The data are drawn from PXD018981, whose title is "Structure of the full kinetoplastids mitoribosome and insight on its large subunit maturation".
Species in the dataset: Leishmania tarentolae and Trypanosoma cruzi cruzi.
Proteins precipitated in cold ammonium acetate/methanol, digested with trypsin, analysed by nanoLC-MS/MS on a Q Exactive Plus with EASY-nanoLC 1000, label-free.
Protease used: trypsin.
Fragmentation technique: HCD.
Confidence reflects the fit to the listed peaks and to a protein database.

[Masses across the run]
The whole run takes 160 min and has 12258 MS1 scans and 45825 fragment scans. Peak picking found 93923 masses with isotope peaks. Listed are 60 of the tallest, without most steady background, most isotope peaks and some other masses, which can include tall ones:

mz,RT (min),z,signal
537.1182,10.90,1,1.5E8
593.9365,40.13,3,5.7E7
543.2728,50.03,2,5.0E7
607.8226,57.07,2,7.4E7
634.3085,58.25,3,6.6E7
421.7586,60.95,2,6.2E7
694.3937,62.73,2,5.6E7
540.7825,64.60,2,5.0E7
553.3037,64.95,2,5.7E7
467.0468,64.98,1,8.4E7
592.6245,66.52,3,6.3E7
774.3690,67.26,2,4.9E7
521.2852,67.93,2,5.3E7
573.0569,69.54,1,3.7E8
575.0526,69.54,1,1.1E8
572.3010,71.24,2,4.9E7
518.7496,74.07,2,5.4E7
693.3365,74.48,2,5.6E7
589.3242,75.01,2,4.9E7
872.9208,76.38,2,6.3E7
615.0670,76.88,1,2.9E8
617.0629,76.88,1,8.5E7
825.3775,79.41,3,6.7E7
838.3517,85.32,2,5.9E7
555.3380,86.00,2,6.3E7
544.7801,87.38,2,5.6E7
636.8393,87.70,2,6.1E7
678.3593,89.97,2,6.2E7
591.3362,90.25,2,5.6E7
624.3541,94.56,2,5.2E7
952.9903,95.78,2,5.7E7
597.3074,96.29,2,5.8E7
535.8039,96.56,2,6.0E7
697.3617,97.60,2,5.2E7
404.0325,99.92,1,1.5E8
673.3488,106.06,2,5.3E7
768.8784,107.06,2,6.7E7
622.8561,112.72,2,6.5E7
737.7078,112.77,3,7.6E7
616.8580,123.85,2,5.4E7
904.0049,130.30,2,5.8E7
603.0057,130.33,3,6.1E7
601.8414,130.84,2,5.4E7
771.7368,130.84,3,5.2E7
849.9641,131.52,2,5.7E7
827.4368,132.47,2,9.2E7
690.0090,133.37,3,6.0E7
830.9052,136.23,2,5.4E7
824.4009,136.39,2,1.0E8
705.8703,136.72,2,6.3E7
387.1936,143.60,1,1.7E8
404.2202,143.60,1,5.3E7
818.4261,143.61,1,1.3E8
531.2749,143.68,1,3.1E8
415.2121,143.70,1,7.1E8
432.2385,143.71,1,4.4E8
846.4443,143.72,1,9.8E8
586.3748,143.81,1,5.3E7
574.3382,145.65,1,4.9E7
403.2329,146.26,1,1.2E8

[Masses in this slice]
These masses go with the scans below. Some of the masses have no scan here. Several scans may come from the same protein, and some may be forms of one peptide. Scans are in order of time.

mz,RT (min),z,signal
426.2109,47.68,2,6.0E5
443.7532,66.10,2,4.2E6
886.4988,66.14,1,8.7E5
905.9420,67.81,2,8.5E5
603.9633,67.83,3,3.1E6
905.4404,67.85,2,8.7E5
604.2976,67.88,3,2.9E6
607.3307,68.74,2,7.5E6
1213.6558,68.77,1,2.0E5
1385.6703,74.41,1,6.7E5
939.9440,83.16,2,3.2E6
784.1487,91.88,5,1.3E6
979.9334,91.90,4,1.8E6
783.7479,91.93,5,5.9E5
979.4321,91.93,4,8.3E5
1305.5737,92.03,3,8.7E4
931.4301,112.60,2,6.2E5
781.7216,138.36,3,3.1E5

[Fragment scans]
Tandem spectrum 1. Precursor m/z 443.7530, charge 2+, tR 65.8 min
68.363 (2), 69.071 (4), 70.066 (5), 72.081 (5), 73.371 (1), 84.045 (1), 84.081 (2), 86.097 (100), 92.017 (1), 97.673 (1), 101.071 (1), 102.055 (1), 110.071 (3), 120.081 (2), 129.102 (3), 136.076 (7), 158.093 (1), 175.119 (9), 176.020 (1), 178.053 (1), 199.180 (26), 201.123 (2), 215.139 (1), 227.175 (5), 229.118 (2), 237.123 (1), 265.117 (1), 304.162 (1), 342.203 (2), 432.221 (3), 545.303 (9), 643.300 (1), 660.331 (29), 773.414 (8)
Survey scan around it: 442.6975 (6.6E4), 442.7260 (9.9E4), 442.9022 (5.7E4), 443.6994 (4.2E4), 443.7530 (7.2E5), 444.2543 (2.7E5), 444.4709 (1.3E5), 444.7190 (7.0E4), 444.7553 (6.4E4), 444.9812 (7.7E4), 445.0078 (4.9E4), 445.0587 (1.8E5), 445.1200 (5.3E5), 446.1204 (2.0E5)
Peaks accounted for: 175.119 (y_1); 304.162 (y_2); 432.221 (y_3); 545.303 (y_4); 660.331 (y_5); 773.414 (y_6); 227.175 (b_2); 342.203 (b_3); 158.093 (y_1-NH3); 643.300 (y_5-NH3); 199.180 (a_2); 201.123 (int(LD-CO)); 229.118 (int(LD)); 84.045 (immonium E-H2O); 86.097 (immonium L/I); 101.071 (immonium Q); 102.055 (immonium E)
Putative peptide: ILDLQER
Probability: 0.99
From: SAM-dependent MTase RsmB/NOP-type domain-containing protein (LtaPh_1712800, A0A640KE08)

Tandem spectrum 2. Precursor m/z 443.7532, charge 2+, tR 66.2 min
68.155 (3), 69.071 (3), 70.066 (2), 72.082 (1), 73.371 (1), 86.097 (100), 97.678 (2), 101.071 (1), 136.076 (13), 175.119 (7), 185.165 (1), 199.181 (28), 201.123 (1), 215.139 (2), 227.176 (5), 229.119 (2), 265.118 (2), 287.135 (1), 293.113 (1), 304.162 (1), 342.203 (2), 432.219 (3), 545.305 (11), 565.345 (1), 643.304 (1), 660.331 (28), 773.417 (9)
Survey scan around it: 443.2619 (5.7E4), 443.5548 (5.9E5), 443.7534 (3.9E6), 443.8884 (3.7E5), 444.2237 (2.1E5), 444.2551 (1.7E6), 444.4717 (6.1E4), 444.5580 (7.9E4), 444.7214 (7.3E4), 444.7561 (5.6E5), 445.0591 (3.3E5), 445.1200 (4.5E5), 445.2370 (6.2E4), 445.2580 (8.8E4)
The same precursor as scan 1 and at about the same time. Recurring here: that scan's b_2, b_3, y_1, y_2, y_3, y_4, y_5 and y_6.
Peaks accounted for: 175.119 (y_1); 304.162 (y_2); 432.219 (y_3); 545.305 (y_4); 660.331 (y_5); 773.417 (y_6); 227.176 (b_2); 342.203 (b_3); 287.135 (y_2-NH3); 643.304 (y_5-NH3); 199.181 (a_2); 201.123 (int(LD-CO)); 229.119 (int(LD)); 86.097 (immonium L/I); 101.071 (immonium Q)
Putative peptide: ILDLQER
Probability: 0.99
From: SAM-dependent MTase RsmB/NOP-type domain-containing protein (LtaPh_1712800, A0A640KE08)

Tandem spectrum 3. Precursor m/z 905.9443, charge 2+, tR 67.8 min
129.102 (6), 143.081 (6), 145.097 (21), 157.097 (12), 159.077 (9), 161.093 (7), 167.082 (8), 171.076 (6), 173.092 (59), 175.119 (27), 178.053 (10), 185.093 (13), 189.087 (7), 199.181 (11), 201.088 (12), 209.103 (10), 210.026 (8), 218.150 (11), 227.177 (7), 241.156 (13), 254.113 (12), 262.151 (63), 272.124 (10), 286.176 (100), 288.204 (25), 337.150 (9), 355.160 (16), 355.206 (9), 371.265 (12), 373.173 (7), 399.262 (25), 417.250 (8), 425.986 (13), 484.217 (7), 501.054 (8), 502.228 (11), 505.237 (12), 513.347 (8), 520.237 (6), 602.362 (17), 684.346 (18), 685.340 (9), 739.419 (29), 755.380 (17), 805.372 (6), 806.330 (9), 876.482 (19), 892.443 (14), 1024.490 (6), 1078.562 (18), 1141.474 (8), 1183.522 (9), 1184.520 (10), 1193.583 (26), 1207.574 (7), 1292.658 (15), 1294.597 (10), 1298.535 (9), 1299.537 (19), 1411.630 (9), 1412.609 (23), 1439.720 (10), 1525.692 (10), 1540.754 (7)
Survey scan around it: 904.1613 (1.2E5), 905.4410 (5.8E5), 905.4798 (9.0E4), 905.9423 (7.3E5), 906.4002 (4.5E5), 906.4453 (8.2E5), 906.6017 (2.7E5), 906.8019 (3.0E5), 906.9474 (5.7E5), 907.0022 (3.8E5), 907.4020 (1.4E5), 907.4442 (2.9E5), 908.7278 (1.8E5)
Peaks accounted for: 218.150 (y_2); 355.206 (y_3); 684.346 (y_7); 755.380 (y_8); 892.443 (y_9); 1183.522 (y_11); 1298.535 (y_12); 1411.630 (y_13); 173.092 (b_2); 286.176 (b_3); 399.262 (b_4); 129.102 (y_1-H2O); 145.097 (a_2); 371.265 (a_4); 1184.520 (y_11 isotope); 1299.537 (y_12 isotope)
Putative peptide: TALILDC(cam)MHAGGNTHAK picked at isotope +1
Probability: 0.99
From: SAM-dependent MTase RsmB/NOP-type domain-containing protein (LtaPh_1712800, A0A640KE08)

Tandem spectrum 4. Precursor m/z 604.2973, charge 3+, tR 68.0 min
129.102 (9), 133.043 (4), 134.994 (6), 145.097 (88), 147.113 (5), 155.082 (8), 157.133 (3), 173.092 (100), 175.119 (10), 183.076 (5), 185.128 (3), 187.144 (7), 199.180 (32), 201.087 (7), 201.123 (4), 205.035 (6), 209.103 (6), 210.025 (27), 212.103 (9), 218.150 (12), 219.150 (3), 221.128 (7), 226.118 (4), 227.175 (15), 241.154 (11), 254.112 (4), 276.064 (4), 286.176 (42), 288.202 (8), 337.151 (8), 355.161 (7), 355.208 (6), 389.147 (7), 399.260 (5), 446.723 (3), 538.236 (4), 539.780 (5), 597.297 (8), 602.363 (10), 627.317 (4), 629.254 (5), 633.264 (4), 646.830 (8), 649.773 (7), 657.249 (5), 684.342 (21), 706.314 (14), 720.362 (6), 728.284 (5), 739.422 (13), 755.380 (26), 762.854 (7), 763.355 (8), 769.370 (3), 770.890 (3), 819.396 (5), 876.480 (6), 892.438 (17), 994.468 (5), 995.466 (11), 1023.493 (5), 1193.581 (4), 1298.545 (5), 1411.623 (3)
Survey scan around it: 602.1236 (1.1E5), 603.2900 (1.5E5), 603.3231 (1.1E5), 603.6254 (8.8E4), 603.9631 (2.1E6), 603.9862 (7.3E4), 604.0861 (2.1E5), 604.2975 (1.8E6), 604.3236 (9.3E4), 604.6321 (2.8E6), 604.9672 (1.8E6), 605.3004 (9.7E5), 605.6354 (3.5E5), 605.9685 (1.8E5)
Peaks accounted for: 147.113 (y_1); 218.150 (y_2); 355.208 (y_3); 627.317 (y_6); 684.342 (y_7); 755.380 (y_8); 892.438 (y_9); 446.723 (y_9++); 1298.545 (y_12); 649.773 (y_12++); 1411.623 (y_13); 706.314 (y_13++); 762.854 (y_14++); 819.396 (y_15++); 173.092 (b_2); 286.176 (b_3); 399.260 (b_4); 129.102 (y_1-H2O); 201.123 (y_2-NH3); 155.082 (b_2-H2O); 145.097 (a_2); 157.133 (int(AL-CO)); 185.128 (int(AL)); 199.180 (int(LI-CO)); 209.103 (int(HA)); 227.175 (int(LI)); 276.064 (int(DC(cam))); 389.147 (int(LDC(cam))); 133.043 (immonium C(cam)); 763.355 (y_14++ isotope)
Putative peptide: TALILDC(cam)MHAGGNTHAK picked at isotope +1
Probability: 0.99
From: SAM-dependent MTase RsmB/NOP-type domain-containing protein (LtaPh_1712800, A0A640KE08)

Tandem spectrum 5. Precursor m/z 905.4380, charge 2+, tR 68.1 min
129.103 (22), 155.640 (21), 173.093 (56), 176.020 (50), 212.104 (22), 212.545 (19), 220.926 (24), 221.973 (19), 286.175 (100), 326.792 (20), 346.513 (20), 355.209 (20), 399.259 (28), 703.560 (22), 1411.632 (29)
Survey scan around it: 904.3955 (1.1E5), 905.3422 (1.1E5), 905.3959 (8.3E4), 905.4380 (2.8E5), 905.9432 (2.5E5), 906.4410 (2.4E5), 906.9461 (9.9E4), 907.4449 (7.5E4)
Peaks accounted for: 355.209 (y_3); 1411.632 (y_13); 173.093 (b_2); 286.175 (b_3); 399.259 (b_4); 129.103 (y_1-H2O)
Putative peptide: TALILDC(cam)MHAGGNTHAK
Probability: 0.90
From: SAM-dependent MTase RsmB/NOP-type domain-containing protein (LtaPh_1712800, A0A640KE08)

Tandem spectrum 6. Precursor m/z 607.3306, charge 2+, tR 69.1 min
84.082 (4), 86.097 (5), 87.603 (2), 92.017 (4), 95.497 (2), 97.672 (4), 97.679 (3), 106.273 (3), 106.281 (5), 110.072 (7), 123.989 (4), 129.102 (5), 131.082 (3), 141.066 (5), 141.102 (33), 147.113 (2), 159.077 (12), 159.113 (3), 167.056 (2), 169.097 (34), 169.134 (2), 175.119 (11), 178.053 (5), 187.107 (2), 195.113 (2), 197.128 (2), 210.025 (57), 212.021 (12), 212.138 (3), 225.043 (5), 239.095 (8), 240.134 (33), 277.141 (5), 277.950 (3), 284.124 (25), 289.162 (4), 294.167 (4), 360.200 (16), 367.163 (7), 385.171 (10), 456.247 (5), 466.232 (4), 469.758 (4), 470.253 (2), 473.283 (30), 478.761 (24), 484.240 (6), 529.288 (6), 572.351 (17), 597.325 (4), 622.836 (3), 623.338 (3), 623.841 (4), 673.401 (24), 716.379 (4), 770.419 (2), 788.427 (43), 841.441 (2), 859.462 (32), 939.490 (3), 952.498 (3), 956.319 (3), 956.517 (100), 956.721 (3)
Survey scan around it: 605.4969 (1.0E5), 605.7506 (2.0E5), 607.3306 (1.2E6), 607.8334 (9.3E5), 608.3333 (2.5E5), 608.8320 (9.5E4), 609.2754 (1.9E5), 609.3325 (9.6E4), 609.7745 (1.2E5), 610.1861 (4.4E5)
Peaks accounted for: 175.119 (y_1); 289.162 (y_2); 360.200 (y_3); 473.283 (y_4); 572.351 (y_5); 673.401 (y_6); 788.427 (y_7); 859.462 (y_8); 956.517 (y_9); 478.761 (y_9++); 159.077 (b_2); 770.419 (y_7-H2O); 939.490 (y_9-NH3); 469.758 (y_9-H2O++); 470.253 (y_9-NH3++); 141.066 (b_2-H2O); 240.134 (b_3-H2O); 131.082 (a_2); 141.102 (int(PA-CO)); 159.113 (int(SV-CO)); 169.097 (int(PA)); 169.134 (int(VP-CO)); 187.107 (int(SV)); 197.128 (int(VP)); 284.124 (int(PAD)); 385.171 (int(PADT)); 484.240 (int(PADTV)); 597.325 (int(PADTVL)); 86.097 (immonium L/I)
Putative peptide: ASVPADTVLANR
Probability: 0.99
From: SAM-dependent MTase RsmB/NOP-type domain-containing protein (LtaPh_1712800, A0A640KE08)

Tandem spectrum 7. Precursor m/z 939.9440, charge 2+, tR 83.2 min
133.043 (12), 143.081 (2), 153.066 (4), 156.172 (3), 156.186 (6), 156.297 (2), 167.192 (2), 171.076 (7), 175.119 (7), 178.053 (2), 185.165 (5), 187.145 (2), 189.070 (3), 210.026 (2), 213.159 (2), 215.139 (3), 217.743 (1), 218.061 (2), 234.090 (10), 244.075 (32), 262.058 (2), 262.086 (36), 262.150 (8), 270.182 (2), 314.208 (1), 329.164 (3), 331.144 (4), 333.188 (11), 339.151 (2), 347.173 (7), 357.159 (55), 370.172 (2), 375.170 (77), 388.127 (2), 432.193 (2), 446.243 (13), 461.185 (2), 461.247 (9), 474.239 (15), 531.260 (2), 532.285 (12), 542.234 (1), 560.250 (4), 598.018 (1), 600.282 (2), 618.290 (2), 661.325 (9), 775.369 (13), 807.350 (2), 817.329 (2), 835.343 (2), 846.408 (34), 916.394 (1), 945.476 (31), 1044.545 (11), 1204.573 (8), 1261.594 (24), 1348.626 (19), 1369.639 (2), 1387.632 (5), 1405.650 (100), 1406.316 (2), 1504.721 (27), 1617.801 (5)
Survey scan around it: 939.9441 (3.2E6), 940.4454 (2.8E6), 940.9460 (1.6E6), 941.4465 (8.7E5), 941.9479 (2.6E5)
Peaks accounted for: 175.119 (y_1); 262.150 (y_2); 333.188 (y_3); 461.247 (y_4); 532.285 (y_5); 661.325 (y_6); 775.369 (y_7); 846.408 (y_8); 945.476 (y_9); 1044.545 (y_10); 1204.573 (y_11); 1261.594 (y_12); 1348.626 (y_13); 1405.650 (y_14); 1504.721 (y_15); 1617.801 (y_16); 262.086 (b_2); 375.170 (b_3); 474.239 (b_4); 531.260 (b_5); 618.290 (b_6); 835.343 (b_8); 1387.632 (y_14-H2O); 244.075 (b_2-H2O); 357.159 (b_3-H2O); 600.282 (b_6-H2O); 817.329 (b_8-H2O); 916.394 (b_9-H2O); 133.043 (a_1); 234.090 (a_2); 347.173 (a_3); 446.243 (a_4); 807.350 (a_8); 185.165 (int(LV-CO)); 187.145 (int(TL-CO)); 213.159 (int(LV)); 215.139 (int(TL)); 218.061 (int(GC(cam))); 270.182 (int(LVG)); 314.208 (int(TLV))
Putative peptide: C(cam)TLVGSGC(cam)VVANEAQASR
Probability: 0.99
From: SAM-dependent MTase RsmB/NOP-type domain-containing protein (LtaPh_1712800, A0A640KE08)

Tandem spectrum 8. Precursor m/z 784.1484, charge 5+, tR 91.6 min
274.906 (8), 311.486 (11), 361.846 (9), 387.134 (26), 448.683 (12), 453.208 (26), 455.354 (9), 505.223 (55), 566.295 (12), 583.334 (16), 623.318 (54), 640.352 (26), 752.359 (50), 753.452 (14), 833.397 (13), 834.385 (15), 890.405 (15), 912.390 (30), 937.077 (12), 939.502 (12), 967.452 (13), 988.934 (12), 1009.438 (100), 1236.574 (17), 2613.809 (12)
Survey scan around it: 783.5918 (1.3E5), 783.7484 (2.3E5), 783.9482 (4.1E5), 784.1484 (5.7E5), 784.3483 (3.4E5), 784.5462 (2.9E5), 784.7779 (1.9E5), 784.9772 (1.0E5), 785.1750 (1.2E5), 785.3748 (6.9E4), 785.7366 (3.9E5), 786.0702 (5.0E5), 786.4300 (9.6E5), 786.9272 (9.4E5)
Peaks accounted for: 453.208 (y_3); 566.295 (y_4); 623.318 (y_5); 752.359 (y_6); 912.390 (y_7); 1009.438 (y_8); 505.223 (y_8++); 1236.574 (y_11); 583.334 (b_6); 640.352 (b_7); 939.502 (b_10); 833.397 (b_18++); 890.405 (b_20++); 387.134 (int(PC(cam)E))
Putative peptide: GRGQALGLGESHEGGGSDGGC(cam)DDSTLAHGAVPC(cam)EGLYDR picked at isotope +2
Probability: 0.90
From: SAM-dependent MTase RsmB/NOP-type domain-containing protein (LtaPh_1712800, A0A640KE08)

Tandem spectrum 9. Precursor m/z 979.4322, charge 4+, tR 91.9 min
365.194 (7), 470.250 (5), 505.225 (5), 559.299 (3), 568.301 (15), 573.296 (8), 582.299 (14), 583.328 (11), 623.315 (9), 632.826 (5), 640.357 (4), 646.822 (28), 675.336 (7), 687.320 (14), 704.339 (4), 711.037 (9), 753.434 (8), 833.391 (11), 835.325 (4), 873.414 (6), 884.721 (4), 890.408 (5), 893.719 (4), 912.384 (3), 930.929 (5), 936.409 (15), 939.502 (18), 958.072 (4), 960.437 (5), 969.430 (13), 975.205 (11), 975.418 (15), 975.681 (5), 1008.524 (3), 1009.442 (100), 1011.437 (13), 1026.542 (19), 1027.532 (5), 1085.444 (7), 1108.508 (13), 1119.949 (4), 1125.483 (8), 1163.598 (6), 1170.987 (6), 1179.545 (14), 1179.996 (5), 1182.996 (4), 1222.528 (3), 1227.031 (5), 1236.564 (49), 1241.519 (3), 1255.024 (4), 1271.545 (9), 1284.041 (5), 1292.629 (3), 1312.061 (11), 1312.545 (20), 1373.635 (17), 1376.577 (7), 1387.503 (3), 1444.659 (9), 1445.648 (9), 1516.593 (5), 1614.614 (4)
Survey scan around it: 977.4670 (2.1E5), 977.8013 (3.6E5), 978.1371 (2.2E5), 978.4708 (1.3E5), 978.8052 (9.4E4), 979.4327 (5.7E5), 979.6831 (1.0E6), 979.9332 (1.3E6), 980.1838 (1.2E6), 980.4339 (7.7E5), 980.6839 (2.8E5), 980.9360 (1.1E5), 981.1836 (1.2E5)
Peaks accounted for: 623.315 (y_5); 912.384 (y_7); 1009.442 (y_8); 505.225 (y_8++); 1108.508 (y_9); 1179.545 (y_10); 1236.564 (y_11); 1373.635 (y_12); 687.320 (y_12++); 1444.659 (y_13); 873.414 (y_16++); 930.929 (y_17++); 1125.483 (y_21++); 1182.996 (y_22++); 1255.024 (y_24++); 1312.061 (y_26++); 1376.577 (y_27++); 470.250 (b_5); 583.328 (b_6); 640.357 (b_7); 753.434 (b_8); 939.502 (b_10); 1026.542 (b_11); 1163.598 (b_12); 582.299 (b_12++); 1292.629 (b_13); 646.822 (b_13++); 675.336 (b_14++); 833.391 (b_18++); 890.408 (b_20++); 1085.444 (b_23++); 1271.545 (b_27++); 893.719 (b_28+++); 936.409 (b_30+++); 969.430 (b_31+++); 1008.524 (b_11-H2O); 573.296 (b_12-H2O++); 1119.949 (b_24-H2O++); 1170.987 (b_25-NH3++); 1227.031 (b_26-H2O++); 365.194 (int(HGAV))
Putative peptide: GRGQALGLGESHEGGGSDGGC(cam)DDSTLAHGAVPC(cam)EGLYDR
Probability: 0.98
From: SAM-dependent MTase RsmB/NOP-type domain-containing protein (LtaPh_1712800, A0A640KE08)

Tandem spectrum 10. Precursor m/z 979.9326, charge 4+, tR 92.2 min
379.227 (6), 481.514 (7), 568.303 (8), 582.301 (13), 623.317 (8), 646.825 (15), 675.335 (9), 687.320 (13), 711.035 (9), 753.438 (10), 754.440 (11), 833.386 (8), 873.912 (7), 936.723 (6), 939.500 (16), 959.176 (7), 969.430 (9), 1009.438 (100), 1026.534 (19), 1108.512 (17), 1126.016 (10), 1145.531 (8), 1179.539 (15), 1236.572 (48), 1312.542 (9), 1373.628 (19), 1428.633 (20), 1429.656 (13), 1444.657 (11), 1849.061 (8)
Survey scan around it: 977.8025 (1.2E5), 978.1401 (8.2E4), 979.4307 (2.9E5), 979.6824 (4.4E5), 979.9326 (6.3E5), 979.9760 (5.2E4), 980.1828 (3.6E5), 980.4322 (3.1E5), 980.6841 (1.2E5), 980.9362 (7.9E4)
Peaks accounted for: 623.317 (y_5); 1009.438 (y_8); 1108.512 (y_9); 1179.539 (y_10); 1236.572 (y_11); 1373.628 (y_12); 687.320 (y_12++); 1444.657 (y_13); 753.438 (b_8); 939.500 (b_10); 1026.534 (b_11); 582.301 (b_12++); 646.825 (b_13++); 675.335 (b_14++); 833.386 (b_18++); 969.430 (b_31+++); 754.440 (b_8 isotope)
Putative peptide: GRGQALGLGESHEGGGSDGGC(cam)DDSTLAHGAVPC(cam)EGLYDR picked at isotope +2
Probability: 0.90
From: SAM-dependent MTase RsmB/NOP-type domain-containing protein (LtaPh_1712800, A0A640KE08)

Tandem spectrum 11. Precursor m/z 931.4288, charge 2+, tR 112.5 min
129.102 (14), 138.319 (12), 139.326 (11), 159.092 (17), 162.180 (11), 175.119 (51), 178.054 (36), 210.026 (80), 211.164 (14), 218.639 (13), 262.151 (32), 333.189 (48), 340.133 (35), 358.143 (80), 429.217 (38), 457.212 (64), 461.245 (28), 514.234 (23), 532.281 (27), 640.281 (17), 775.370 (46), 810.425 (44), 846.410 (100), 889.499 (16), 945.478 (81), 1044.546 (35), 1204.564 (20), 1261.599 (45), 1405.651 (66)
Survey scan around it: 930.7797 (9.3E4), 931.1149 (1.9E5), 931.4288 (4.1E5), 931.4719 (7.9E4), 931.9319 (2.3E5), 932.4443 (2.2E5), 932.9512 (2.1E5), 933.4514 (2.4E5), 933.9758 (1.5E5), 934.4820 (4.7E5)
Relative to scan 7, the neutral mass is about 17.03 Da lighter. The peaks in common include that scan's y_4, y_5, y_7, y_8, y_9, y_10, y_12 and y_14. Shifted by that mass: scan 7's b_3 to 358.143, b_4 to 457.212, b_5 to 514.234.
Peaks accounted for: 175.119 (y_1); 262.151 (y_2); 333.189 (y_3); 461.245 (y_4); 532.281 (y_5); 775.370 (y_7); 846.410 (y_8); 945.478 (y_9); 1044.546 (y_10); 1261.599 (y_12); 1405.651 (y_14); 358.143 (b_3); 457.212 (b_4); 514.234 (b_5); 340.133 (b_3-H2O); 640.281 (b_7-H2O); 429.217 (a_4)
Putative peptide: C(pyrocam)TLVGSGC(cam)VVANEAQASR
Probability: 0.70
From: SAM-dependent MTase RsmB/NOP-type domain-containing protein (LtaPh_1712800, A0A640KE08), if the peptide is right

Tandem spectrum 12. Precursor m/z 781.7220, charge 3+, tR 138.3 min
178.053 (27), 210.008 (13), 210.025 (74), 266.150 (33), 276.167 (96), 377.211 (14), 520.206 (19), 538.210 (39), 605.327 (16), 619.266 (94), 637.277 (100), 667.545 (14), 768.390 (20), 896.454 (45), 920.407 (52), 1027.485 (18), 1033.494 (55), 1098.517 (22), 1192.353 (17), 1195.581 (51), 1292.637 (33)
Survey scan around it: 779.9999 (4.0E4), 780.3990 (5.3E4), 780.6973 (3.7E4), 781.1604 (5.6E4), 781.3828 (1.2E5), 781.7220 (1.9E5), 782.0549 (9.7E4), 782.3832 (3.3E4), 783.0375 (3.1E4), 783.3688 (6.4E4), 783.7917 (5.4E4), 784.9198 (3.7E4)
Peaks accounted for: 276.167 (y_2); 605.327 (y_5); 768.390 (y_6); 896.454 (y_8); 1027.485 (y_9); 1098.517 (y_10); 1195.581 (y_11); 1292.637 (y_12); 266.150 (int(PPA))
Putative peptide: C(cam)GLHSVPWLPPAMGAYTLDTR picked at isotope +1
Probability: 0.90
From: SAM-dependent MTase RsmB/NOP-type domain-containing protein (LtaPh_1712800, A0A640KE08)

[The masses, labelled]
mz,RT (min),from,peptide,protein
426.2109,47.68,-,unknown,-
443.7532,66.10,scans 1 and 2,ILDLQER,SAM-dependent MTase RsmB/NOP-type domain-containing protein (A0A640KE08)
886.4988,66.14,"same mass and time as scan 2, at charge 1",ILDLQER,SAM-dependent MTase RsmB/NOP-type domain-containing protein (A0A640KE08)
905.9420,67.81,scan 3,TALILDC(cam)MHAGGNTHAK picked at isotope +1,SAM-dependent MTase RsmB/NOP-type domain-containing protein (A0A640KE08)
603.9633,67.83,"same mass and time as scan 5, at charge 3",TALILDC(cam)MHAGGNTHAK,SAM-dependent MTase RsmB/NOP-type domain-containing protein (A0A640KE08)
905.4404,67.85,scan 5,TALILDC(cam)MHAGGNTHAK,SAM-dependent MTase RsmB/NOP-type domain-containing protein (A0A640KE08)
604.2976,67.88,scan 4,TALILDC(cam)MHAGGNTHAK picked at isotope +1,SAM-dependent MTase RsmB/NOP-type domain-containing protein (A0A640KE08)
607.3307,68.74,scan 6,ASVPADTVLANR,SAM-dependent MTase RsmB/NOP-type domain-containing protein (A0A640KE08)
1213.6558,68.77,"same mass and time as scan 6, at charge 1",ASVPADTVLANR,SAM-dependent MTase RsmB/NOP-type domain-containing protein (A0A640KE08)
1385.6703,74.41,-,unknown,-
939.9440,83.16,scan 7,C(cam)TLVGSGC(cam)VVANEAQASR,SAM-dependent MTase RsmB/NOP-type domain-containing protein (A0A640KE08)
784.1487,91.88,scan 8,GRGQALGLGESHEGGGSDGGC(cam)DDSTLAHGAVPC(cam)EGLYDR picked at isotope +2,SAM-dependent MTase RsmB/NOP-type domain-containing protein (A0A640KE08)
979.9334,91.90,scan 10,GRGQALGLGESHEGGGSDGGC(cam)DDSTLAHGAVPC(cam)EGLYDR picked at isotope +2,SAM-dependent MTase RsmB/NOP-type domain-containing protein (A0A640KE08)
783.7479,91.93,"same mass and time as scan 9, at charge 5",GRGQALGLGESHEGGGSDGGC(cam)DDSTLAHGAVPC(cam)EGLYDR,SAM-dependent MTase RsmB/NOP-type domain-containing protein (A0A640KE08)
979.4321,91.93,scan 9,GRGQALGLGESHEGGGSDGGC(cam)DDSTLAHGAVPC(cam)EGLYDR,SAM-dependent MTase RsmB/NOP-type domain-containing protein (A0A640KE08)
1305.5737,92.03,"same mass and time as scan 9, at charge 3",GRGQALGLGESHEGGGSDGGC(cam)DDSTLAHGAVPC(cam)EGLYDR,SAM-dependent MTase RsmB/NOP-type domain-containing protein (A0A640KE08)
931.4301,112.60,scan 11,C(pyrocam)TLVGSGC(cam)VVANEAQASR (uncertain),"SAM-dependent MTase RsmB/NOP-type domain-containing protein (A0A640KE08), if the peptide is right"
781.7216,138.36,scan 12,C(cam)GLHSVPWLPPAMGAYTLDTR picked at isotope +1,SAM-dependent MTase RsmB/NOP-type domain-containing protein (A0A640KE08)

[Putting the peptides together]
- Scans 1, 2, 3, 4, 5, 6, 7, 8, 9, 10 and 12: 6 peptides of SAM-dependent MTase RsmB/NOP-type domain-containing protein (LtaPh_1712800, A0A640KE08). These scans cover residues 340-372, 417-433, 452-476 and 489-527 of its 1172 residues. Scan 11 may belong here too.